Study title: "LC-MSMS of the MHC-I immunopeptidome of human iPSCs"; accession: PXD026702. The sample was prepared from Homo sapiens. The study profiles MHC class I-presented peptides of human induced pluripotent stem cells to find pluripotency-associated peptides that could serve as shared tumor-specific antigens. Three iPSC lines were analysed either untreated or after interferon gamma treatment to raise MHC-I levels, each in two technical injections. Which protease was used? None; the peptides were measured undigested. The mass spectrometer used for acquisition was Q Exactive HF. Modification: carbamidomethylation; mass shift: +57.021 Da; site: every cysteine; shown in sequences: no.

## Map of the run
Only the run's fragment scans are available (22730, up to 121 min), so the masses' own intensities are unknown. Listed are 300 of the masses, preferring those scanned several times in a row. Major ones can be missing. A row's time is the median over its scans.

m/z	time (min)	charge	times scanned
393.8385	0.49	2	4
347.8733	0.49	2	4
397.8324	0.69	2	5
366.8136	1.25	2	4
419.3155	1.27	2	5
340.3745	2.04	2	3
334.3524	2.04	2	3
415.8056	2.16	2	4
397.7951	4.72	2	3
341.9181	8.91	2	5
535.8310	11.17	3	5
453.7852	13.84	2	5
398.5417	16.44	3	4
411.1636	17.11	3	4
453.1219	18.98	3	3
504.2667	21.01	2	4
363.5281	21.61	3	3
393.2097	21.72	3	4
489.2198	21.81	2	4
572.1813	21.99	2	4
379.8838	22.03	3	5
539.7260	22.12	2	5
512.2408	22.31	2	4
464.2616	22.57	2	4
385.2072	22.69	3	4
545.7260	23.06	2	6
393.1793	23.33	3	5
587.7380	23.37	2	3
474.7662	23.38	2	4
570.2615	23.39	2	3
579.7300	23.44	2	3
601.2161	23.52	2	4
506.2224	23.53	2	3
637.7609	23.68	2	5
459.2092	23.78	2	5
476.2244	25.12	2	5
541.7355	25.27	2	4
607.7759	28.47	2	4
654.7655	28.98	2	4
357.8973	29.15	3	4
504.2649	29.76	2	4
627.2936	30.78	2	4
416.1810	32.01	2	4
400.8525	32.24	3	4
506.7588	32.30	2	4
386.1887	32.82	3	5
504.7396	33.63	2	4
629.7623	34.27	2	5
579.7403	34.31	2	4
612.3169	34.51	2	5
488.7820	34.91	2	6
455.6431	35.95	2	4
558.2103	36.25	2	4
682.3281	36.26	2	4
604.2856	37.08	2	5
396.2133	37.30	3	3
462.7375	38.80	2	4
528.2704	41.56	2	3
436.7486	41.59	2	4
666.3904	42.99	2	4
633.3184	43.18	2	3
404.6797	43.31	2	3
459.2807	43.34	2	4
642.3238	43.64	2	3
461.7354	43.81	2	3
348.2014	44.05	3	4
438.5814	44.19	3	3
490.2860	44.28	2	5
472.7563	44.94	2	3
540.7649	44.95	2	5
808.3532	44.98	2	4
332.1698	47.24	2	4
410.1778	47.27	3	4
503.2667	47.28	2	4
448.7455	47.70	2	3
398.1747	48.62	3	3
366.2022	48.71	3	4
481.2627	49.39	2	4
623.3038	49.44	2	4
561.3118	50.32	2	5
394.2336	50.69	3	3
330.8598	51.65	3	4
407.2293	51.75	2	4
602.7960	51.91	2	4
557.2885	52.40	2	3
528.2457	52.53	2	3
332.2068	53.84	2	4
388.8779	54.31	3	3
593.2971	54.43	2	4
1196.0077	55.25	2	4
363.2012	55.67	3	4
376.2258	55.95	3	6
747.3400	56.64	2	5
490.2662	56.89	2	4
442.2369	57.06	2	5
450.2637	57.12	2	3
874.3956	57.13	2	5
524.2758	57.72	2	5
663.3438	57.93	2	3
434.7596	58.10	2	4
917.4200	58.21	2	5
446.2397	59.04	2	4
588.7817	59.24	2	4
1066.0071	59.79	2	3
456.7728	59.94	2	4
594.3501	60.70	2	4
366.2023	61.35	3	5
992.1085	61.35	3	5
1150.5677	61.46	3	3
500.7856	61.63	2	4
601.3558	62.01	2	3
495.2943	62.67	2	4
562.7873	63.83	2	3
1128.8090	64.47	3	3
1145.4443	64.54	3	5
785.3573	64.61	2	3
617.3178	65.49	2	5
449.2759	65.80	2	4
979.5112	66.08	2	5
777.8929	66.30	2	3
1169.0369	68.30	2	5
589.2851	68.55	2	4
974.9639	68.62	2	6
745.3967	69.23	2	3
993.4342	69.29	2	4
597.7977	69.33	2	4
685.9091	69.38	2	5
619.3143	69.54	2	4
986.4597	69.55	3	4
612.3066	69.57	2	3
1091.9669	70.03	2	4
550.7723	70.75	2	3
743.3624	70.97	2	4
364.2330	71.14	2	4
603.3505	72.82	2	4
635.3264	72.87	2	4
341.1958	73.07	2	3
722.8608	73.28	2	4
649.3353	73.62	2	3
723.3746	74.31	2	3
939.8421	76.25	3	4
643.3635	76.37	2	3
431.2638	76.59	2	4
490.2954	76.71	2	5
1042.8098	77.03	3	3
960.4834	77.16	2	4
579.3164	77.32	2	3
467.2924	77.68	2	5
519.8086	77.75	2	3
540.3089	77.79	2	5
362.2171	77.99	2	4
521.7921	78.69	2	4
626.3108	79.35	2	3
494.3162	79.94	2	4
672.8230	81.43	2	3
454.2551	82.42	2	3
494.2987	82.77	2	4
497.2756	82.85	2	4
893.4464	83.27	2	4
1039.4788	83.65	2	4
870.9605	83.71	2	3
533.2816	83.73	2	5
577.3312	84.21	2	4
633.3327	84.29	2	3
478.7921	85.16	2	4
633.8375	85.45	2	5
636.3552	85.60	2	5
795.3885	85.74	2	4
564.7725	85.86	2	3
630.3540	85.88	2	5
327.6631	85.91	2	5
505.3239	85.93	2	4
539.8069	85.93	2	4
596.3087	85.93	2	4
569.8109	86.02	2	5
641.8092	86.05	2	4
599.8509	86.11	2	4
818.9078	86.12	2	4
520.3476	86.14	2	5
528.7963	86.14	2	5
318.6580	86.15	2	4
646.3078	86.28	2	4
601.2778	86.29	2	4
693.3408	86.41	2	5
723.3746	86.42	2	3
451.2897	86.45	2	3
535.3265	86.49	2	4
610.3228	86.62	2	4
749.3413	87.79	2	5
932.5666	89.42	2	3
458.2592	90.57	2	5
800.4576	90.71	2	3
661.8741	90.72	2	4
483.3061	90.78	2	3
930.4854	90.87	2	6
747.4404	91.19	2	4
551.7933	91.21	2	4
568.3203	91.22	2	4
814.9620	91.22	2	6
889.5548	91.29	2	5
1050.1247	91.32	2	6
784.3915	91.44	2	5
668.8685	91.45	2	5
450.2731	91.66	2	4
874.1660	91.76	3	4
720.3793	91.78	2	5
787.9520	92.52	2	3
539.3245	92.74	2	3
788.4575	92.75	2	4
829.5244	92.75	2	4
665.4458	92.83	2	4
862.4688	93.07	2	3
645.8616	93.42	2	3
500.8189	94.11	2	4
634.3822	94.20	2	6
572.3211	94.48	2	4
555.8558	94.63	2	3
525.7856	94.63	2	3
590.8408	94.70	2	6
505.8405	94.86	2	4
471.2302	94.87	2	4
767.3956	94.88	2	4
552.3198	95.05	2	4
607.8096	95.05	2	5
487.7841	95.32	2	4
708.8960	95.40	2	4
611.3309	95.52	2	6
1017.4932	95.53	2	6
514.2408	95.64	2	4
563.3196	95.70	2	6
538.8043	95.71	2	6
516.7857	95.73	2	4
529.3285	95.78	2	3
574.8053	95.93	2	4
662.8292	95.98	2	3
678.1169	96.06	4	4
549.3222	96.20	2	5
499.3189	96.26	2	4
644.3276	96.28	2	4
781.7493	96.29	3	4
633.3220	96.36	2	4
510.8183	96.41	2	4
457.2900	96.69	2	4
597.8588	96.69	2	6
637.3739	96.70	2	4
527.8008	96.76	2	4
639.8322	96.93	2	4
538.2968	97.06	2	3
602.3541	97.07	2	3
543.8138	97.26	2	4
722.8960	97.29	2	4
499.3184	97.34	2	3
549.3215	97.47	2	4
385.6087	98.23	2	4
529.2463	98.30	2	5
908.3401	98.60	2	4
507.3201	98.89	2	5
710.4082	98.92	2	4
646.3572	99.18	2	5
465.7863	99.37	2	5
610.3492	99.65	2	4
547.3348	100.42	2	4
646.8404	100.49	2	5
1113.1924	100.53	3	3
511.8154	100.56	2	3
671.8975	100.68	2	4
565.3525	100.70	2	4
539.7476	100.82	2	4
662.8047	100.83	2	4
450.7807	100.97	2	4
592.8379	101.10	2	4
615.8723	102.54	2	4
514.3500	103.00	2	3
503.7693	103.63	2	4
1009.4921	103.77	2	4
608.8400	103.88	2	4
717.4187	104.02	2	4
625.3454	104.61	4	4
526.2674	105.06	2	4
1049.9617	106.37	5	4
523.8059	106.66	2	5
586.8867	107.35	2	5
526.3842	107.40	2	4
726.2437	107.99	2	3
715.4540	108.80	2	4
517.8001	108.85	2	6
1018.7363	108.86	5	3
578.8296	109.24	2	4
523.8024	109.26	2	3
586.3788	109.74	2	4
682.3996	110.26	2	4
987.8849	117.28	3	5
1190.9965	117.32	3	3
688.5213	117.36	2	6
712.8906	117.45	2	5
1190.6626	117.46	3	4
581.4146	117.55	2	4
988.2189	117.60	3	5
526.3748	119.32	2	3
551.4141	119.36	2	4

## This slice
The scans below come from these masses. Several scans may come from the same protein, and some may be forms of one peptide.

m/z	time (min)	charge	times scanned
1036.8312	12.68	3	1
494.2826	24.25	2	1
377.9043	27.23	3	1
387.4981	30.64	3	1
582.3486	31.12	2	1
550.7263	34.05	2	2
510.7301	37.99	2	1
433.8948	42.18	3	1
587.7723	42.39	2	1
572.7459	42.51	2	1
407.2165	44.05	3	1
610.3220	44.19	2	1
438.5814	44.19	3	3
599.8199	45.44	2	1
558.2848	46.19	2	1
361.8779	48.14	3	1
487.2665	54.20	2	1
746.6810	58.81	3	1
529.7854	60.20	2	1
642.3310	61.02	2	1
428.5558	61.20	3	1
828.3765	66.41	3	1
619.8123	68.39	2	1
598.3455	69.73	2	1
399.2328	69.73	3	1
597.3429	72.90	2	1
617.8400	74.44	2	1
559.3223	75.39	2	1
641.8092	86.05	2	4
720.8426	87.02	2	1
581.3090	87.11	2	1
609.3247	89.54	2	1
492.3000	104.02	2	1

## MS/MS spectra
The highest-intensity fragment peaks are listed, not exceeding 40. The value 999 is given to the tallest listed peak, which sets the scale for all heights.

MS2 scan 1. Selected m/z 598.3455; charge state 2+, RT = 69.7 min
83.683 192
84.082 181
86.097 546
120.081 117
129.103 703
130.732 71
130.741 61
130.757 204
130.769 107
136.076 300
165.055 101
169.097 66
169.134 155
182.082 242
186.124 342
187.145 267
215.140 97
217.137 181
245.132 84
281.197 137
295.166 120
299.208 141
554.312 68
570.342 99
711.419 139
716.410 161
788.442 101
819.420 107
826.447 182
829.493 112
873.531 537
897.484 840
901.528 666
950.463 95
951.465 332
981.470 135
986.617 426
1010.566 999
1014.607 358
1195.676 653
Match: GKIADRFLLY
Probability: 99%
From: LIM domain transcription factor LMO4 (LMO4, P61968)
Assignments:
| m/z | ion |
|---|---|
| 1010.57 | y(8) |
| 897.48 | y(7) |
| 901.53 | b(8) |
| 86.10 | immonium L/I |
| 873.53 | a(8) |
| 986.62 | a(9) |
| 1014.61 | b(9) |
| 186.12 | b(2) |
| 136.08 | immonium Y |
| 182.08 | y(1) |
| 826.45 | y(6) |
| 84.08 | immonium K-NH3 |
| 299.21 | b(3) |
| 711.42 | y(5) |
| 281.20 | b(3)-H2O |
| 295.17 | y(2) |
| 120.08 | immonium F |
| 788.44 | b(7) |
| 169.10 | b(2)-NH3 |

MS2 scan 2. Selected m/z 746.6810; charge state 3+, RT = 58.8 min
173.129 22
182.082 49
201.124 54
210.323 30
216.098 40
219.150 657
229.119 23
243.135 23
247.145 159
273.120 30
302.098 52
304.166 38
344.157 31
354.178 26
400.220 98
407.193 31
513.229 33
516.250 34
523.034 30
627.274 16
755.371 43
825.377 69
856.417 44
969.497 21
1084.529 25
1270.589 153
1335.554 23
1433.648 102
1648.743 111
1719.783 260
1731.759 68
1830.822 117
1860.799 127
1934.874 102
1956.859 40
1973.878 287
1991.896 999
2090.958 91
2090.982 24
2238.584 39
Match: FVGSQATNYGEDLTKNHDEL
Probability: 99%
From: Reticulocalbin-1 (RCN1, Q15293)
Assignments:
| m/z | ion |
|---|---|
| 1991.90 | y(18) |
| 219.15 | a(2) |
| 1973.88 | y(18)-H2O |
| 1719.78 | y(15) |
| 247.15 | b(2) |
| 1270.59 | y(11) |
| 1830.82 | y(16)-NH3 |
| 1648.74 | y(14) |
| 1433.65 | y(12) |
| 1934.87 | y(17) |
| 2090.96 | y(19) |
| 201.12 | int DL-CO |
| 302.10 | int GED |
| 856.42 | y(7) |
| 755.37 | y(6) |
| 216.10 | int SQ |
| 304.17 | b(3) |
| 513.23 | y(4) |
| 344.16 | int GSQA |
| 273.12 | int GSQ |
| 1084.53 | y(9) |
| 243.14 | y(2)-H2O |
| 229.12 | int DL |
| 969.50 | y(8) |
| 627.27 | y(5) |

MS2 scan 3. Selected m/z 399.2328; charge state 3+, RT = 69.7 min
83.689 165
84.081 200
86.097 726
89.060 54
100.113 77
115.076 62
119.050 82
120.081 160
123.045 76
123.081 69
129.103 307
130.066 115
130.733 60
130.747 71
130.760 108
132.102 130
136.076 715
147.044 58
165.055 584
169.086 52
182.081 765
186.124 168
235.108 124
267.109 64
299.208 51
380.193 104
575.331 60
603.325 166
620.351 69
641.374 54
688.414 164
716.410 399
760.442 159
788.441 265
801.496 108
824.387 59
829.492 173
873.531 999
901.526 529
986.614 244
Same neutral mass as scan 1, in a different charge state and at about the same time. Shared peaks include scan 1's b(2), b(3), b(7), b(8) and y(1).
Match: GKIADRFLLY
Probability: 99%
From: LIM domain transcription factor LMO4 (LMO4, P61968)
Assignments:
| m/z | ion |
|---|---|
| 873.53 | a(8) |
| 182.08 | y(1) |
| 86.10 | immonium L/I |
| 136.08 | immonium Y |
| 901.53 | b(8) |
| 788.44 | b(7) |
| 84.08 | immonium K-NH3 |
| 186.12 | b(2) |
| 120.08 | immonium F |
| 760.44 | a(7) |
| 641.37 | b(6) |
| 299.21 | b(3) |

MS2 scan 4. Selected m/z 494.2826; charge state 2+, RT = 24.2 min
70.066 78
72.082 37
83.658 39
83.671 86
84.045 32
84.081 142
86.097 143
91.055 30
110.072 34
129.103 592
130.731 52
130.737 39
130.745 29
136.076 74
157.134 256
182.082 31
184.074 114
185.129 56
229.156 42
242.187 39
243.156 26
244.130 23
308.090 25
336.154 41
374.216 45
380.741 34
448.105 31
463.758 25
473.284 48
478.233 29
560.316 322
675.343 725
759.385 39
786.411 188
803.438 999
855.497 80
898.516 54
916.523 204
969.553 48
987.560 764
Match: ALKDSVQRA
Probability: 99%
From: Lysine-specific demethylase 5B (KDM5B, Q9UGL1)
Assignments:
| m/z | ion |
|---|---|
| 803.44 | y(7) |
| 987.56 | parent |
| 675.34 | y(6) |
| 560.32 | y(5) |
| 157.13 | a(2) |
| 916.52 | y(8) |
| 786.41 | y(7)-NH3 |
| 86.10 | immonium L/I |
| 84.08 | immonium K-NH3 |
| 185.13 | b(2) |
| 898.52 | b(8) |
| 473.28 | y(4) |
| 374.22 | y(3) |
| 242.19 | int LK |
| 72.08 | immonium V |
| 84.05 | immonium Q-NH3 |
| 244.13 | int KD |

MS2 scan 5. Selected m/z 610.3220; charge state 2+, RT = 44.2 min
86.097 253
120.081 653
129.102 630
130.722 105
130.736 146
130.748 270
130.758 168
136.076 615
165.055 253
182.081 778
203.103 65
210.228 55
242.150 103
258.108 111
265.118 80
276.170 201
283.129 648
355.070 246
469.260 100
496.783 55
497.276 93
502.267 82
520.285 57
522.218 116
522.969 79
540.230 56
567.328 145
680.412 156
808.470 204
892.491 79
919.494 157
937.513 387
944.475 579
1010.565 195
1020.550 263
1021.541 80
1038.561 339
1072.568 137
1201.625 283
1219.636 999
Match: FKKYLQETY
Probability: 99%
From: Ubiquitin-conjugating enzyme E2 C (UBE2C, O00762)
Assignments:
| m/z | ion |
|---|---|
| 1219.64 | parent |
| 182.08 | y(1) |
| 120.08 | immonium F |
| 283.13 | y(2) |
| 136.08 | immonium Y |
| 944.48 | y(7) |
| 937.51 | b(7) |
| 1038.56 | b(8) |
| 1020.55 | b(8)-H2O |
| 86.10 | immonium L/I |
| 808.47 | b(6) |
| 276.17 | b(2) |
| 1010.57 | a(8) |
| 680.41 | b(5) |
| 567.33 | b(4) |
| 1072.57 | y(8) |
| 522.22 | y(4)-H2O |
| 258.11 | int QE |
| 242.15 | int LQ |
| 469.26 | b(7)²⁺ |
| 265.12 | y(2)-H2O |
| 1021.54 | b(8)-NH3 |
| 540.23 | y(4) |

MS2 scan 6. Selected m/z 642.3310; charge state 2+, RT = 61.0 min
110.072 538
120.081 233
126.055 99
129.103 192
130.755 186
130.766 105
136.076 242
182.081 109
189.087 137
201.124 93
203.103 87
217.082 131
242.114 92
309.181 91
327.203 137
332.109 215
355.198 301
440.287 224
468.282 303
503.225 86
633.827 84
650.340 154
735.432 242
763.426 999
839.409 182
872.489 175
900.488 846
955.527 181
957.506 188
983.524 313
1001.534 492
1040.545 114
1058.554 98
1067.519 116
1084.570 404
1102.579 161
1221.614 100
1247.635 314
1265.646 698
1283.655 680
Match: RQAFFLHTTY
Probability: 99%
From: Metastasis-associated protein MTA3 (MTA3, Q9BTC8)
Assignments:
| m/z | ion |
|---|---|
| 763.43 | b(6) |
| 900.49 | b(7) |
| 1283.66 | parent |
| 110.07 | immonium H |
| 1001.53 | b(8) |
| 1084.57 | b(9)-H2O |
| 983.52 | b(8)-H2O |
| 136.08 | immonium Y |
| 735.43 | a(6) |
| 120.08 | immonium F |
| 872.49 | a(7) |
| 1102.58 | b(9) |
| 650.34 | b(5) |
| 182.08 | y(1) |
| 203.10 | int TT |
| 503.23 | y(4)-H2O |

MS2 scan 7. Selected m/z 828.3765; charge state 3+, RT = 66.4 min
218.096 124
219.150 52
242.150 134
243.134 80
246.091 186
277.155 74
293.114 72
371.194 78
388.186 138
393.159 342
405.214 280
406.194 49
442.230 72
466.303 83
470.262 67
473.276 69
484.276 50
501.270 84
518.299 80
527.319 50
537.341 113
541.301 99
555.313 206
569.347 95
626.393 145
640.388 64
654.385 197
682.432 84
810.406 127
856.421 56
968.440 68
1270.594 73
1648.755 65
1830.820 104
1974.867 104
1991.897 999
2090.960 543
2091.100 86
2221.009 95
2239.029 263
Relative to scan 2, this peptide measures about 245.09 Da heavier. The peaks in common include scan 2's y(7), y(11), y(14), y(18) and y(19).
Match: NMFVGSQATNYGEDLTKNHDEL
Probability: 90%
From: Reticulocalbin-1 (RCN1, Q15293)
Assignments:
| m/z | ion |
|---|---|
| 1991.90 | y(18) |
| 2090.96 | y(19) |
| 393.16 | b(3) |
| 246.09 | b(2) |
| 388.19 | int SQAT |
| 218.10 | a(2) |
| 1974.87 | y(18)-NH3 |
| 1830.82 | y(16)-NH3 |
| 2221.01 | y(20)-NH3 |
| 243.13 | y(2)-H2O |
| 1270.59 | y(11) |
| 1648.76 | y(14) |
| 856.42 | y(7) |

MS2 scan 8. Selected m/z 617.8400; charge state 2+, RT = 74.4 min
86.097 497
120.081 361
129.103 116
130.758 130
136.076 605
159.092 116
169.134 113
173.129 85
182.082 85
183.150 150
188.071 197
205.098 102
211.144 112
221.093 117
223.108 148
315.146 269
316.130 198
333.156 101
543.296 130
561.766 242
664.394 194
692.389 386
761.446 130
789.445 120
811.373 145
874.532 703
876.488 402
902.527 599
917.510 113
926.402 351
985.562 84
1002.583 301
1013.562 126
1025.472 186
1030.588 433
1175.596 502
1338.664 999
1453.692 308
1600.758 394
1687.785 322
Match: RKFPYPLQW
Probability: 99%
From: Transmembrane protein 141 (TMEM141, Q96I45)
Assignments:
| m/z | ion |
|---|---|
| 874.53 | a(7) |
| 136.08 | immonium Y |
| 902.53 | b(7) |
| 86.10 | immonium L/I |
| 1030.59 | b(8) |
| 692.39 | b(5) |
| 120.08 | immonium F |
| 315.15 | y(2)-H2O |
| 316.13 | y(2)-NH3 |
| 664.39 | a(5) |
| 761.45 | a(6) |
| 543.30 | y(4) |
| 1013.56 | b(8)-NH3 |
| 789.45 | b(6) |
| 159.09 | immonium W |
| 205.10 | y(1) |
| 333.16 | y(2) |

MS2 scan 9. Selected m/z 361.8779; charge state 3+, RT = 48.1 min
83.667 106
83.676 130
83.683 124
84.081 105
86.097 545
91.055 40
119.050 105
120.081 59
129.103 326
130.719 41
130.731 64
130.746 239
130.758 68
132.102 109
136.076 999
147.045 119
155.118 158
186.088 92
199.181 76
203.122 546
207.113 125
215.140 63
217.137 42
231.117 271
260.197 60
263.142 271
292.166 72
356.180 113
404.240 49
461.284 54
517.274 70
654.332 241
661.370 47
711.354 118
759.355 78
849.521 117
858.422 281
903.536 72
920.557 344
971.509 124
Match: YANAKIYKL
Probability: 99%
From: Eukaryotic translation initiation factor 2 subunit 3 (EIF2S3, P41091)
Assignments:
| m/z | ion |
|---|---|
| 136.08 | immonium Y |
| 86.10 | immonium L/I |
| 920.56 | y(8) |
| 207.11 | a(2) |
| 849.52 | y(7) |
| 132.10 | y(1) |
| 84.08 | immonium K-NH3 |
| 903.54 | y(8)-NH3 |
| 260.20 | y(2) |
| 661.37 | b(6) |

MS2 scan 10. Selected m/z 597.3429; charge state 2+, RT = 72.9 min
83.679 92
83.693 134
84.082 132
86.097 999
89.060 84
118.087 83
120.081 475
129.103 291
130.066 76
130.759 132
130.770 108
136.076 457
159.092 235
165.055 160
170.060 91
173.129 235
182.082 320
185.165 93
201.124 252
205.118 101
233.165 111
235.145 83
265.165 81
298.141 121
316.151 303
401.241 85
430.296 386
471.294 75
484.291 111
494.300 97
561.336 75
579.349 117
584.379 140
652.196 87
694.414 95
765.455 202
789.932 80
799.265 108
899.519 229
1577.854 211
Match: LSDIASLKALY
Probability: 99%
From: Ganglioside-induced differentiation-associated protein 2 (GDAP2, Q9NXN4)
Assignments:
| m/z | ion |
|---|---|
| 86.10 | immonium L/I |
| 136.08 | immonium Y |
| 182.08 | y(1) |
| 316.15 | b(3) |
| 201.12 | b(2) |
| 173.13 | a(2) |
| 899.52 | b(9) |
| 765.46 | y(7) |
| 84.08 | immonium K-NH3 |
| 298.14 | b(3)-H2O |
| 494.30 | y(4) |
| 694.41 | y(6) |

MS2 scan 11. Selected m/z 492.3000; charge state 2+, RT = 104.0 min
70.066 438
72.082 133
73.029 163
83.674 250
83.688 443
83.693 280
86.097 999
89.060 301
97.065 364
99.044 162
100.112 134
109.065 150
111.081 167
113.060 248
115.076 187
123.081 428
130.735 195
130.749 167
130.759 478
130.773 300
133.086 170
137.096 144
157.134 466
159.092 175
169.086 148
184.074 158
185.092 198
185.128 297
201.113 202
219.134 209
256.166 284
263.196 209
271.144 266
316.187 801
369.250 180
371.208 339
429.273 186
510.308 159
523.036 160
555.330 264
Match: ALALWIPSL
Probability: 99%
From: Keratinocyte-associated protein 3 (KRTCAP3, Q53RY4) (or a close relative)
Assignments:
| m/z | ion |
|---|---|
| 86.10 | immonium L/I |
| 316.19 | y(3) |
| 157.13 | a(2) |
| 70.07 | immonium P |
| 371.21 | int ALW |
| 185.13 | b(2) |
| 256.17 | b(3) |
| 555.33 | b(5) |
| 219.13 | y(2) |
| 429.27 | y(4) |
| 369.25 | b(4) |
| 159.09 | immonium W |
| 510.31 | int LWIP |

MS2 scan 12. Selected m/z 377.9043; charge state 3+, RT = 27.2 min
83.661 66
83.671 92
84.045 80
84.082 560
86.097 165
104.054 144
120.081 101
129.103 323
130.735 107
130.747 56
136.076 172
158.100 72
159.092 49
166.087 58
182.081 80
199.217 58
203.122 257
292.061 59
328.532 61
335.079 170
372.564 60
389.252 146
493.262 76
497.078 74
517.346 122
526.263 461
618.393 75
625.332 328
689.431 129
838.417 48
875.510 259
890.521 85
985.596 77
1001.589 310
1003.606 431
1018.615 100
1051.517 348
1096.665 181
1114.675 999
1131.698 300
Match: KKWATKTRL
Probability: 99%
From: U3 small nucleolar RNA-associated protein 6 homolog (UTP6, Q9NYH9)
Assignments:
| m/z | ion |
|---|---|
| 84.08 | immonium K-NH3 |
| 1003.61 | y(8) |
| 129.10 | b(2)²⁺ |
| 1131.70 | parent |
| 875.51 | y(7) |
| 86.10 | immonium L/I |
| 389.25 | y(3) |
| 689.43 | y(6) |
| 517.35 | y(4) |
| 985.60 | y(8)-H2O |
| 618.39 | y(5) |
| 159.09 | immonium W |

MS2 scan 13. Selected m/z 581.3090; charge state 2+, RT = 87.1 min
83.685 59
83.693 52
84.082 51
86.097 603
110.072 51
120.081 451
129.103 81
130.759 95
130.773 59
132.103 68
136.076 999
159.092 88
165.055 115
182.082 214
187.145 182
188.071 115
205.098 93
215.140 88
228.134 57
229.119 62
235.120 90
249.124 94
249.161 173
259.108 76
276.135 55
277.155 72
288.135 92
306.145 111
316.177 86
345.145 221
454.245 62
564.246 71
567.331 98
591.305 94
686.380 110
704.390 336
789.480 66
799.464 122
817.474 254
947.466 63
Match: HPVWALIYY
Probability: 99%
From: Nuclear pore complex protein Nup93 (NUP93, Q8N1F7)
Assignments:
| m/z | ion |
|---|---|
| 136.08 | immonium Y |
| 86.10 | immonium L/I |
| 704.39 | b(6) |
| 817.47 | b(7) |
| 345.15 | y(2) |
| 182.08 | y(1) |
| 249.16 | int IY-CO |
| 799.46 | b(7)-H2O |
| 686.38 | b(6)-H2O |
| 567.33 | int PVWAL |
| 591.31 | b(5) |
| 235.12 | b(2) |
| 159.09 | immonium W |
| 316.18 | b(3)-H2O |
| 277.16 | int IY |
| 789.48 | a(7) |
| 454.25 | int PVWA |
| 110.07 | immonium H |

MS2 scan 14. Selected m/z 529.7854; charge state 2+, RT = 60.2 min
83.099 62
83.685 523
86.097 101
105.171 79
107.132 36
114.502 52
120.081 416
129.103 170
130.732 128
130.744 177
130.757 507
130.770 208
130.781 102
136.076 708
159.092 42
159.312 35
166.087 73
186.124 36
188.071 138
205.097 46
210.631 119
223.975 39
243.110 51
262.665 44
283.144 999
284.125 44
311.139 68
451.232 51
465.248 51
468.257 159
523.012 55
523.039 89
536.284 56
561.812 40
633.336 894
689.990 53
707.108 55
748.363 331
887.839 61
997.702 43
Match: no reliable match

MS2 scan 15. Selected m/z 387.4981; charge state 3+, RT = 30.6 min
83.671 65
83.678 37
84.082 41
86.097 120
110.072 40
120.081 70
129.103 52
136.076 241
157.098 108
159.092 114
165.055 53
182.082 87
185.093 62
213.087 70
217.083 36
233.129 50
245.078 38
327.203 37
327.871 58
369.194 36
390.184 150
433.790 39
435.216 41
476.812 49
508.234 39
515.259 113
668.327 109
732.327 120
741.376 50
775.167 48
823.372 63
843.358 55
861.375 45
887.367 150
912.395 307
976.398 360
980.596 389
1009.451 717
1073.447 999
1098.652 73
Match: SPDESHRM[+15.9949]W
Probability: 99%
From: Periodic tryptophan protein 1 homolog (PWP1, Q13610)
Assignments:
| m/z | ion |
|---|---|
| 1073.45 | y(8) |
| 1009.45 | y(8)-CH4SO |
| 976.40 | y(7) |
| 912.40 | y(7)-CH4SO |
| 732.33 | y(5) |
| 159.09 | immonium W |
| 668.33 | y(5)-CH4SO |
| 157.10 | a(2) |
| 185.09 | b(2) |
| 843.36 | y(6)-H2O |
| 861.38 | y(6) |
| 110.07 | immonium H |
| 508.23 | y(3) |

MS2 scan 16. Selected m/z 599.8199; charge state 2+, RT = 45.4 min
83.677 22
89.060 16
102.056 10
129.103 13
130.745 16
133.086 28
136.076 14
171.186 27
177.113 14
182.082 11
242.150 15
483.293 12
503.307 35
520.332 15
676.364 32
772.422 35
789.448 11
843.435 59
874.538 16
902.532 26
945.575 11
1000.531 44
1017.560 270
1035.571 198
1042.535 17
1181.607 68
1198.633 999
Match: RHRPELIDY
Probability: 99%
From: Alpha-actinin-1 (ACTN1, P12814)
Assignments:
| m/z | ion |
|---|---|
| 1198.63 | parent |
| 1017.56 | b(8) |
| 1000.53 | b(8)-NH3 |
| 772.42 | b(6)-NH3 |
| 676.36 | b(5) |
| 902.53 | b(7) |
| 1042.54 | y(8) |
| 874.54 | a(7) |
| 136.08 | immonium Y |
| 182.08 | y(1) |
| 789.45 | b(6) |
| 102.06 | immonium E |

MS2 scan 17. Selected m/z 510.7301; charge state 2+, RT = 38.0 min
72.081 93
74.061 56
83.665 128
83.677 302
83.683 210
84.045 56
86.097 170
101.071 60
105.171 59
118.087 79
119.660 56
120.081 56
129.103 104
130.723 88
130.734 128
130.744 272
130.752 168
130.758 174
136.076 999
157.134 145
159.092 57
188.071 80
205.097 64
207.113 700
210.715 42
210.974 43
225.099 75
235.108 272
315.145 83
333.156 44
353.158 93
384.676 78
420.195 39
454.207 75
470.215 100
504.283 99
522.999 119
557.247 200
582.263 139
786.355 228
Match: YATQSHQW
Probability: 99%
From: Metastasis-associated protein MTA3 (MTA3, Q9BTC8)
Assignments:
| m/z | ion |
|---|---|
| 136.08 | immonium Y |
| 207.11 | a(2) |
| 235.11 | b(2) |
| 786.36 | y(6) |
| 557.25 | y(4) |
| 470.22 | y(3) |
| 353.16 | int QSH |
| 315.15 | y(2)-H2O |
| 384.68 | y(6)-H2O²⁺ |
| 225.10 | int SH |
| 454.21 | int TQSH |
| 205.10 | y(1) |
| 101.07 | immonium Q |
| 159.09 | immonium W |
| 74.06 | immonium T |
| 84.05 | immonium Q-NH3 |
| 333.16 | y(2) |
| 420.20 | y(7)-H2O²⁺ |

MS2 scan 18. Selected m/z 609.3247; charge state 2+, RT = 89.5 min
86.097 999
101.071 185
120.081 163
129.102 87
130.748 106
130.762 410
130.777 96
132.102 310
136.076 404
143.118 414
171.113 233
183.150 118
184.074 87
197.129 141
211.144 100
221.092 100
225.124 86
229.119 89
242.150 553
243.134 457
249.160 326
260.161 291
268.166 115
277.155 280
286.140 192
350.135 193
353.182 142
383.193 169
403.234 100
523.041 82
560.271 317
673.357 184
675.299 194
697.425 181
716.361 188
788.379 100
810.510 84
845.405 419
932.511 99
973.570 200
Match: GLDPLGYEIQL
Probability: 99%
From: Nuclear pore complex protein Nup107 (NUP107, P57740)
Assignments:
| m/z | ion |
|---|---|
| 86.10 | immonium L/I |
| 242.15 | y(2)-H2O |
| 243.13 | y(2)-NH3 |
| 845.41 | b(8) |
| 143.12 | a(2) |
| 136.08 | immonium Y |
| 560.27 | int PLGYE |
| 132.10 | y(1) |
| 260.16 | y(2) |
| 171.11 | b(2) |
| 350.14 | int GYE |
| 286.14 | b(3) |
| 716.36 | b(7) |
| 101.07 | immonium Q |
| 673.36 | int PLGYEI |
| 383.19 | b(4) |
| 183.15 | int PL-CO |
| 268.17 | int PLG |
| 211.14 | int PL |
| 221.09 | int GY |
| 932.51 | y(8) |
| 229.12 | int LD |

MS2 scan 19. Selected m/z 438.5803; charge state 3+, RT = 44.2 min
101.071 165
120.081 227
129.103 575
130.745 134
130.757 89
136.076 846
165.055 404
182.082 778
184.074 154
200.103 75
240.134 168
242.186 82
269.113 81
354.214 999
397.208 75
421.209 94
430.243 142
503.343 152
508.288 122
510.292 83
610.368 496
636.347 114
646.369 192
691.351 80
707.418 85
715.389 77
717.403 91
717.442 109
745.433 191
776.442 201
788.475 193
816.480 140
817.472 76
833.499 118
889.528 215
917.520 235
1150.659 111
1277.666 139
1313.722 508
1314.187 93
Match: RKYNELLKSY
Probability: 98%
From: Clusterin (CLU, P10909)
Assignments:
| m/z | ion |
|---|---|
| 136.08 | immonium Y |
| 182.08 | y(1) |
| 1313.72 | parent |
| 917.52 | b(7) |
| 889.53 | a(7) |
| 510.29 | y(4) |
| 269.11 | y(2) |
| 691.35 | b(5) |
| 397.21 | y(3) |

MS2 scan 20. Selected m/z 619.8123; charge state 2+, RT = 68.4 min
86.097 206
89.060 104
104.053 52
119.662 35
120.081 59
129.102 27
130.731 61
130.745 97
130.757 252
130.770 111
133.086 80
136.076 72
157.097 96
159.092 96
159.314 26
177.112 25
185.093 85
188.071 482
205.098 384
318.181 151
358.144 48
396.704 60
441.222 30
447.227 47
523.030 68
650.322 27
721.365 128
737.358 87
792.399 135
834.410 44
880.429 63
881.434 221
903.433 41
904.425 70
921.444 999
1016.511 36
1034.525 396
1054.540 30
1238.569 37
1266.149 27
Match: SPLNTHAAELW
Probability: 99%
From: Ubiquitin-conjugating enzyme E2 C (UBE2C, O00762)
Assignments:
| m/z | ion |
|---|---|
| 921.44 | b(9) |
| 1034.53 | b(10) |
| 205.10 | y(1) |
| 86.10 | immonium L/I |
| 318.18 | y(2) |
| 792.40 | b(8) |
| 721.37 | b(7) |
| 157.10 | a(2) |
| 159.09 | immonium W |
| 185.09 | b(2) |
| 904.43 | b(9)-NH3 |
| 396.70 | b(8)²⁺ |
| 447.23 | y(3) |
| 903.43 | b(9)-H2O |
| 1016.51 | b(10)-H2O |
| 1054.54 | y(9) |
| 650.32 | b(6) |

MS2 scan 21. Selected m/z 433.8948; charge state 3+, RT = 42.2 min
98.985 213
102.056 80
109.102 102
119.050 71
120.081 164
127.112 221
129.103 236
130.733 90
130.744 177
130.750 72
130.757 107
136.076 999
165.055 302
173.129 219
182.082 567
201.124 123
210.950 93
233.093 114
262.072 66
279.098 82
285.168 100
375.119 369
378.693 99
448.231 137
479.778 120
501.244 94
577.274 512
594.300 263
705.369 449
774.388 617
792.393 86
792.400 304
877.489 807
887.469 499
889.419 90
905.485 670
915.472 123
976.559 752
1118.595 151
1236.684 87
Match: RQYEKSIVNY
Probability: 99%
From: Alpha-actinin-1 (ACTN1, P12814)
Assignments:
| m/z | ion |
|---|---|
| 136.08 | immonium Y |
| 877.49 | a(7) |
| 905.49 | b(7) |
| 774.39 | b(6)-H2O |
| 182.08 | y(1) |
| 577.27 | b(4) |
| 887.47 | b(7)-H2O |
| 705.37 | b(5) |
| 792.40 | b(6) |
| 173.13 | int SI-CO |
| 1118.60 | b(9) |
| 448.23 | b(3) |
| 201.12 | int SI |
| 285.17 | b(2) |
| 279.10 | y(2)-NH3 |
| 102.06 | immonium E |

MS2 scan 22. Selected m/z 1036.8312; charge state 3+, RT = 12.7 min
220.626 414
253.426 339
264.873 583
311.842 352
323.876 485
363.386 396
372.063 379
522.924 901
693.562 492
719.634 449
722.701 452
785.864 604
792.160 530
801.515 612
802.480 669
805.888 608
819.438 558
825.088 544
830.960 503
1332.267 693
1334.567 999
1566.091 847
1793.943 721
Match: unidentified

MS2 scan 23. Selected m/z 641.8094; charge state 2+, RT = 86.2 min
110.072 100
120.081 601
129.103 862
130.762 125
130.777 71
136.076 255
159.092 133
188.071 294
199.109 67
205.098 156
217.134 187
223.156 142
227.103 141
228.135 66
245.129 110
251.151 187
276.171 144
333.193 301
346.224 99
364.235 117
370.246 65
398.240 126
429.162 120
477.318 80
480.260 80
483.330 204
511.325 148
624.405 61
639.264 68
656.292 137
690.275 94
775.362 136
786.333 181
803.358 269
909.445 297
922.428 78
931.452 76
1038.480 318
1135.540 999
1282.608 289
Match: FPESDNLFKW
Probability: 99%
From: Ubiquitin-conjugating enzyme E2 C (UBE2C, O00762)
Assignments:
| m/z | ion |
|---|---|
| 1135.54 | y(9) |
| 120.08 | immonium F |
| 1038.48 | y(8) |
| 333.19 | y(2) |
| 909.45 | y(7) |
| 1282.61 | parent |
| 803.36 | b(7) |
| 217.13 | a(2) |
| 786.33 | b(7)-NH3 |
| 205.10 | y(1) |
| 276.17 | int FK |
| 227.10 | int PE |
| 656.29 | int PESDNL |
| 775.36 | a(7) |
| 159.09 | immonium W |
| 429.16 | int PESD |
| 245.13 | b(2) |
| 690.28 | b(6) |
| 480.26 | y(3) |
| 199.11 | int PE-CO |
| 228.14 | int NL |

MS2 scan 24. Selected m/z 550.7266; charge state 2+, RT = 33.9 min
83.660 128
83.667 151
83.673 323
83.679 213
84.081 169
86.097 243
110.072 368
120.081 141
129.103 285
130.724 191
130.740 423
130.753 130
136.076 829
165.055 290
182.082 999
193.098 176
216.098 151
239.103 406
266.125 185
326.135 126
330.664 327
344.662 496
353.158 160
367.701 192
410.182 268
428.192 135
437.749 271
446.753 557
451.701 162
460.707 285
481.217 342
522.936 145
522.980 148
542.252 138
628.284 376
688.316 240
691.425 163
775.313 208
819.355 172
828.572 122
Match: SQHQFM[+15.9949]SGY
Probability: 99%
From: Ectonucleotide pyrophosphatase/phosphodiesterase family member 1 (ENPP1, P22413)
Assignments:
| m/z | ion |
|---|---|
| 182.08 | y(1) |
| 136.08 | immonium Y |
| 239.10 | y(2) |
| 628.28 | b(5) |
| 110.07 | immonium H |
| 481.22 | b(4) |
| 353.16 | b(3) |
| 216.10 | b(2) |
| 120.08 | immonium F |
| 326.14 | y(3) |

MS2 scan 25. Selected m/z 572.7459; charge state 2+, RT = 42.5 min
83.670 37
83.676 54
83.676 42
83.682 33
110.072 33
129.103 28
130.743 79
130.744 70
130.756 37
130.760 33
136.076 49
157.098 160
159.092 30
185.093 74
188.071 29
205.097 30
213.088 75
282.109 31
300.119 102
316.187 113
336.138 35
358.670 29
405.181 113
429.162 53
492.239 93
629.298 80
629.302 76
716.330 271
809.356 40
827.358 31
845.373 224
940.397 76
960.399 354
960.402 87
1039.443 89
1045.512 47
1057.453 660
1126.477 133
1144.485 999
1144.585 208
Relative to scan 15, this peptide measures about 16.00 Da lighter. Recurring here: scan 15's b(2). Shifted by that mass: that scan's y(3) to 492.24, y(5) to 716.33, y(6) to 845.37, y(7) to 960.40, y(8) to 1057.45.
Match: SPDESHRMW
Probability: 99%
From: Periodic tryptophan protein 1 homolog (PWP1, Q13610)
Assignments:
| m/z | ion |
|---|---|
| 1144.49 | parent |
| 1057.45 | y(8) |
| 960.40 | y(7) |
| 716.33 | y(5) |
| 845.37 | y(6) |
| 157.10 | a(2) |
| 405.18 | b(7)²⁺ |
| 300.12 | b(3) |
| 492.24 | y(3) |
| 1039.44 | y(8)-H2O |
| 629.30 | y(4) |
| 940.40 | b(8) |
| 213.09 | int PD |
| 185.09 | b(2) |
| 429.16 | b(4) |
| 809.36 | b(7) |
| 336.14 | y(2) |
| 110.07 | immonium H |
| 282.11 | b(3)-H2O |
| 827.36 | y(6)-H2O |
| 159.09 | immonium W |
| 205.10 | y(1) |
| 358.67 | y(5)²⁺ |

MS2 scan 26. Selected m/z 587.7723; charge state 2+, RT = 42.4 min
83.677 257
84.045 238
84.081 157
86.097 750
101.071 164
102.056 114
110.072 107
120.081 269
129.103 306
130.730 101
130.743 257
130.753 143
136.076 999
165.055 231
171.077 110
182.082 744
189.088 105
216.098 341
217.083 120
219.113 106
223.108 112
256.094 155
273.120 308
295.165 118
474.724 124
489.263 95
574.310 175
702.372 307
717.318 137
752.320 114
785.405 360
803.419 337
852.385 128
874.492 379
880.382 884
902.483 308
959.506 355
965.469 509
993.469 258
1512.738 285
Match: YSDRETQLY
Probability: 75%
From: Mitogen-activated protein kinase kinase kinase 3 (MAP3K3, Q99759), if the peptide is right
Assignments:
| m/z | ion |
|---|---|
| 136.08 | immonium Y |
| 880.38 | b(7) |
| 86.10 | immonium L/I |
| 182.08 | y(1) |
| 965.47 | a(8) |
| 993.47 | b(8) |
| 84.05 | immonium E-H2O |
| 101.07 | immonium Q |
| 852.39 | a(7) |
| 295.17 | y(2) |
| 752.32 | b(6) |
| 102.06 | immonium E |
| 223.11 | a(2) |

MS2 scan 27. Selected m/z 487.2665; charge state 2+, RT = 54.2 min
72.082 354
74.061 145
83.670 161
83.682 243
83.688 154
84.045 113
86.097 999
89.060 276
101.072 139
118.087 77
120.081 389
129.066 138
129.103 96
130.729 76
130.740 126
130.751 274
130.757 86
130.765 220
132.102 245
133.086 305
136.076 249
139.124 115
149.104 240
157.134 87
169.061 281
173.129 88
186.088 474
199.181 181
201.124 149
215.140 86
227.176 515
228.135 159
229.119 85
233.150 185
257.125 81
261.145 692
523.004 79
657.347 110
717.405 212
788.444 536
Match: GQAWRAATL
Probability: 95%
From: Nuclear pore complex protein Nup107 (NUP107, P57740)
Assignments:
| m/z | ion |
|---|---|
| 86.10 | immonium L/I |
| 788.44 | y(7) |
| 186.09 | b(2) |
| 169.06 | b(2)-NH3 |
| 132.10 | y(1) |
| 717.41 | y(6) |
| 233.15 | y(2) |
| 74.06 | immonium T |
| 101.07 | immonium Q |
| 84.05 | immonium Q-NH3 |
| 215.14 | y(2)-H2O |
| 257.13 | b(3) |

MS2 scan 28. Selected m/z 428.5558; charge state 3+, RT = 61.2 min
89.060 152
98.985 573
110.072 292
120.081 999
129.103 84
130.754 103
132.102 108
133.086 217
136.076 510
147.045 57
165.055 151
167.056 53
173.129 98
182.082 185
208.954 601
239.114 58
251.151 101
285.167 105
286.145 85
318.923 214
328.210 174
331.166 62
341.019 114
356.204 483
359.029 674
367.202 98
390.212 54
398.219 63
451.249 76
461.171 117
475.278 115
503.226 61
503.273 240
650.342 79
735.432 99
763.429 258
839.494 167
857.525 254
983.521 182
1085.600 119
The same neutral mass as scan 6, at another charge and at about the same time. Recurring here: scan 6's b(5), b(6) and y(1).
Match: RQAFFLHTTY
Probability: 99%
From: Metastasis-associated protein MTA3 (MTA3, Q9BTC8)
Assignments:
| m/z | ion |
|---|---|
| 120.08 | immonium F |
| 136.08 | immonium Y |
| 356.20 | b(3) |
| 110.07 | immonium H |
| 763.43 | b(6) |
| 503.27 | b(4) |
| 182.08 | y(1) |
| 983.52 | b(8)-H2O |
| 328.21 | a(3) |
| 475.28 | a(4) |
| 285.17 | b(2) |
| 251.15 | int LH |
| 735.43 | a(6) |
| 650.34 | b(5) |
| 398.22 | int FLH |
| 503.23 | y(4)-H2O |
| 239.11 | int HT |

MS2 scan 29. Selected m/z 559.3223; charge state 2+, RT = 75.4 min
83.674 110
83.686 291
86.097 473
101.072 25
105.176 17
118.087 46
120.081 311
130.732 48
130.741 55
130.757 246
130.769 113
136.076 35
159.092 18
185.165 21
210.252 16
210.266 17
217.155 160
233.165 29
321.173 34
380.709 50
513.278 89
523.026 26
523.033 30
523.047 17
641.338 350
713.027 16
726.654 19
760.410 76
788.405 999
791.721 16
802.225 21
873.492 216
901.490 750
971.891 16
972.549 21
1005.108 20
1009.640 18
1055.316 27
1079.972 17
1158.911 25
Match: RQIDQFLVV
Probability: 99%
From: Metastasis-associated protein MTA3 (MTA3, Q9BTC8) (or a close relative)
Assignments:
| m/z | ion |
|---|---|
| 788.41 | b(6) |
| 901.49 | b(7) |
| 86.10 | immonium L/I |
| 641.34 | b(5) |
| 120.08 | immonium F |
| 873.49 | a(7) |
| 217.16 | y(2) |
| 513.28 | b(4) |
| 760.41 | a(6) |
| 118.09 | y(1) |
| 321.17 | b(5)²⁺ |
| 101.07 | immonium Q |

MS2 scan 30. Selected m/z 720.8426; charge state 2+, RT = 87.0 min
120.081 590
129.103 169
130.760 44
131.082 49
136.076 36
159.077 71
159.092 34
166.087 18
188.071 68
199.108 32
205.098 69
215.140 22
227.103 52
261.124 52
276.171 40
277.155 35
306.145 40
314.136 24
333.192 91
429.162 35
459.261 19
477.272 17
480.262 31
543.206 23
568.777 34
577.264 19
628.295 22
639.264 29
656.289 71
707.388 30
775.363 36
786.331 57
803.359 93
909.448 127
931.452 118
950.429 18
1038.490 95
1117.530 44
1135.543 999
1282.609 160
Against scan 23, this peptide measures about 158.07 Da heavier. Recurring here: scan 23's y(1), y(2), y(3), y(7), y(8) and y(9).
Match: SAFPESDNLFKW
Probability: 99%
From: Ubiquitin-conjugating enzyme E2 C (UBE2C, O00762)
Assignments:
| m/z | ion |
|---|---|
| 1135.54 | y(9) |
| 120.08 | immonium F |
| 1282.61 | y(10) |
| 909.45 | y(7) |
| 1038.49 | y(8) |
| 333.19 | y(2) |
| 159.08 | b(2) |
| 656.29 | int PESDNL |
| 205.10 | y(1) |
| 227.10 | int PE |
| 131.08 | a(2) |
| 1117.53 | y(9)-H2O |
| 276.17 | int FK |
| 306.15 | b(3) |
| 429.16 | int PESD |
| 159.09 | immonium W |
| 199.11 | int PE-CO |
| 480.26 | y(3) |
| 707.39 | y(5) |
| 314.14 | int PES |
| 543.21 | int PESDN |

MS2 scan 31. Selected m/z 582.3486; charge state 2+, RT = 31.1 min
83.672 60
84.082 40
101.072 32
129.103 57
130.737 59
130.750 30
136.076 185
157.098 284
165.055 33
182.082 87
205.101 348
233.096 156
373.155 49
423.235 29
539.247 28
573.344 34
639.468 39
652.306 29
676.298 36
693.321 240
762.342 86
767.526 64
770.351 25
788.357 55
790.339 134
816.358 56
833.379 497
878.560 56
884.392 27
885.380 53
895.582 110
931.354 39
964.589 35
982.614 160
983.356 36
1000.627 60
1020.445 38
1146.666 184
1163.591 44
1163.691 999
Match: RKLKIQQSY
Probability: 98%
From: Thyroid transcription factor 1-associated protein 26 (CCDC59, Q9P031)
Assignments:
| m/z | ion |
|---|---|
| 1163.69 | parent |
| 136.08 | immonium Y |
| 982.61 | b(8) |
| 895.58 | b(7) |
| 182.08 | y(1) |
| 767.53 | b(6) |
| 878.56 | b(7)-NH3 |
| 84.08 | immonium K-NH3 |
| 639.47 | b(5) |
| 573.34 | parent-H2O²⁺ |
| 101.07 | immonium Q |

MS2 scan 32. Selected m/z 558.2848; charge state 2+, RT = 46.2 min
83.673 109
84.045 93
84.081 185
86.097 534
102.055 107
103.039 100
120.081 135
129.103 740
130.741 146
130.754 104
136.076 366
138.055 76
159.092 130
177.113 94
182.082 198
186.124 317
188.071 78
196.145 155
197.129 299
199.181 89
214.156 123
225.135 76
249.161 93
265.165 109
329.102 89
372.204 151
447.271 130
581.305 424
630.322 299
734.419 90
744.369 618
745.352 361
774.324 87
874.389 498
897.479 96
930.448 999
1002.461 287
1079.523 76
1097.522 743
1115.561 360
Match: GKWYGVRSY
Probability: 99%
From: Neurensin-2 (NRSN2, Q9GZP1)
Assignments:
| m/z | ion |
|---|---|
| 930.45 | y(7) |
| 744.37 | y(6) |
| 581.31 | y(5) |
| 136.08 | immonium Y |
| 1115.56 | parent |
| 186.12 | b(2) |
| 182.08 | y(1) |
| 84.08 | immonium K-NH3 |
| 372.20 | b(3) |
| 159.09 | immonium W |

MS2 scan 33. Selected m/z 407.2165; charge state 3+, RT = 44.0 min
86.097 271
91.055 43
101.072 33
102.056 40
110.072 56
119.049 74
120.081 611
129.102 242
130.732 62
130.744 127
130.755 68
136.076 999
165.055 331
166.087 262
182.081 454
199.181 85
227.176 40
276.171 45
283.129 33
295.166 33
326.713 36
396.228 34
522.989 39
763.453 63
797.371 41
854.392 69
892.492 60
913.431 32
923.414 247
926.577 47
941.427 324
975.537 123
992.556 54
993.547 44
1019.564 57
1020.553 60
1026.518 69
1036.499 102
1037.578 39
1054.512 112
Same neutral mass as scan 5, at another charge and at about the same time. Recurring here: that scan's b(2), y(1) and y(2).
Match: FKKYLQETY
Probability: 90%
From: Ubiquitin-conjugating enzyme E2 C (UBE2C, O00762)
Assignments:
| m/z | ion |
|---|---|
| 136.08 | immonium Y |
| 120.08 | immonium F |
| 182.08 | y(1) |
| 86.10 | immonium L/I |
| 1020.55 | b(8)-H2O |
| 276.17 | b(2) |
| 102.06 | immonium E |
| 396.23 | b(6)-NH3²⁺ |
| 101.07 | immonium Q |
| 283.13 | y(2) |
Another precursor seems to contribute: RKMEHDGSLF, charge 3, m/z 407.20; its peaks: y(1) 166.09, b(6) 797.37, b(7) 854.39, b(8) 941.43, b(9) 1054.51

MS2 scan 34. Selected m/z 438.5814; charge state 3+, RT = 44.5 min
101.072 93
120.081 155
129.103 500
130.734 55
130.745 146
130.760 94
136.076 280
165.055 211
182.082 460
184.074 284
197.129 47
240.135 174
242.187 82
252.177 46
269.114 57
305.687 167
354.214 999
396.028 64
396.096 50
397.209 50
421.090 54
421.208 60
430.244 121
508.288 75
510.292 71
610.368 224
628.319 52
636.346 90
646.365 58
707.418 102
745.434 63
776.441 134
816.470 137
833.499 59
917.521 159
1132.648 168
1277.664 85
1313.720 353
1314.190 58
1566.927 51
Same precursor as scan 19 and at about the same time. Shared peaks include scan 19's b(7), y(1), y(2), y(3) and y(4).
Match: RKYNELLKSY
Probability: 90%
From: Clusterin (CLU, P10909)
Assignments:
| m/z | ion |
|---|---|
| 182.08 | y(1) |
| 1313.72 | parent |
| 136.08 | immonium Y |
| 1132.65 | b(9) |
| 917.52 | b(7) |
| 510.29 | y(4) |
| 269.11 | y(2) |
| 397.21 | y(3) |

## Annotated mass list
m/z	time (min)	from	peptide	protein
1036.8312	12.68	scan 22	unknown	-
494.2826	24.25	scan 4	ALKDSVQRA	KDM5B
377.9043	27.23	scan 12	KKWATKTRL	UTP6
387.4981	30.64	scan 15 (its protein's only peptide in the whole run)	SPDESHRM[+15.9949]W	PWP1 (rests on one peptide)
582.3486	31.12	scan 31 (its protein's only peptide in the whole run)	RKLKIQQSY	CCDC59 (rests on one peptide)
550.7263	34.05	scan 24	SQHQFM[+15.9949]SGY	ENPP1
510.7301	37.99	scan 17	YATQSHQW	MTA3
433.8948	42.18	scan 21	RQYEKSIVNY	ACTN1
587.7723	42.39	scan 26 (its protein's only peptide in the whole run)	YSDRETQLY (uncertain)	MAP3K3, if the peptide is right (rests on one peptide)
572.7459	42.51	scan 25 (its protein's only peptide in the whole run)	SPDESHRMW	PWP1 (rests on one peptide)
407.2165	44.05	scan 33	FKKYLQETY	UBE2C
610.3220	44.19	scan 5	FKKYLQETY	UBE2C
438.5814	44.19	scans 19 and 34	RKYNELLKSY	CLU
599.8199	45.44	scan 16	RHRPELIDY	ACTN1
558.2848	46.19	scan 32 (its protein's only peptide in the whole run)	GKWYGVRSY	NRSN2 (rests on one peptide)
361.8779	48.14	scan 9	YANAKIYKL	EIF2S3
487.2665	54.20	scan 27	GQAWRAATL	NUP107
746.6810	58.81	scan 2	FVGSQATNYGEDLTKNHDEL	RCN1
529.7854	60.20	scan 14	unknown	-
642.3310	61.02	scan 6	RQAFFLHTTY	MTA3
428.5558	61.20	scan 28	RQAFFLHTTY	MTA3
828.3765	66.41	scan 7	NMFVGSQATNYGEDLTKNHDEL	RCN1
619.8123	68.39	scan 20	SPLNTHAAELW	UBE2C
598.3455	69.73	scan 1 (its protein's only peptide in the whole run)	GKIADRFLLY	LMO4 (rests on one peptide)
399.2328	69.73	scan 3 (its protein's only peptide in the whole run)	GKIADRFLLY	LMO4 (rests on one peptide)
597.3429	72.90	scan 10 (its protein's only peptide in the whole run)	LSDIASLKALY	GDAP2 (rests on one peptide)
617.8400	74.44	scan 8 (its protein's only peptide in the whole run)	RKFPYPLQW	TMEM141 (rests on one peptide)
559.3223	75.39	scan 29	RQIDQFLVV	MTA3 (or a close relative)
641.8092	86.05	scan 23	FPESDNLFKW	UBE2C
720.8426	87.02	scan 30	SAFPESDNLFKW	UBE2C
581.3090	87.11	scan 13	HPVWALIYY	NUP93
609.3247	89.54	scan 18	GLDPLGYEIQL	NUP107
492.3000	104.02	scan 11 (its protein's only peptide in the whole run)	ALALWIPSL	KRTCAP3 (or a close relative) (rests on one peptide)

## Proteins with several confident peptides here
- Scans 2 and 7: 2 peptides of Reticulocalbin-1 (RCN1, Q15293). These scans cover residues 310-331 of its 331 residues.
- Scans 5, 20, 23, 30 and 33: 4 peptides of Ubiquitin-conjugating enzyme E2 C (UBE2C, O00762). These scans cover residues 51-62, 146-156 and 162-170 of its 179 residues.
- Scans 6, 17, 28 and 29: 3 peptides of Metastasis-associated protein MTA3 (MTA3, Q9BTC8). These scans cover residues 191-199, 383-390 and 465-474 of its 594 residues. 1 of the peptides could also come from a close relative.
- Scans 16 and 21: 2 peptides of Alpha-actinin-1 (ACTN1, P12814). These scans cover residues 185-193 and 672-681 of its 892 residues.
- Scans 18 and 27: 2 peptides of Nuclear pore complex protein Nup107 (NUP107, P57740). These scans cover residues 370-378 and 915-925 of its 925 residues.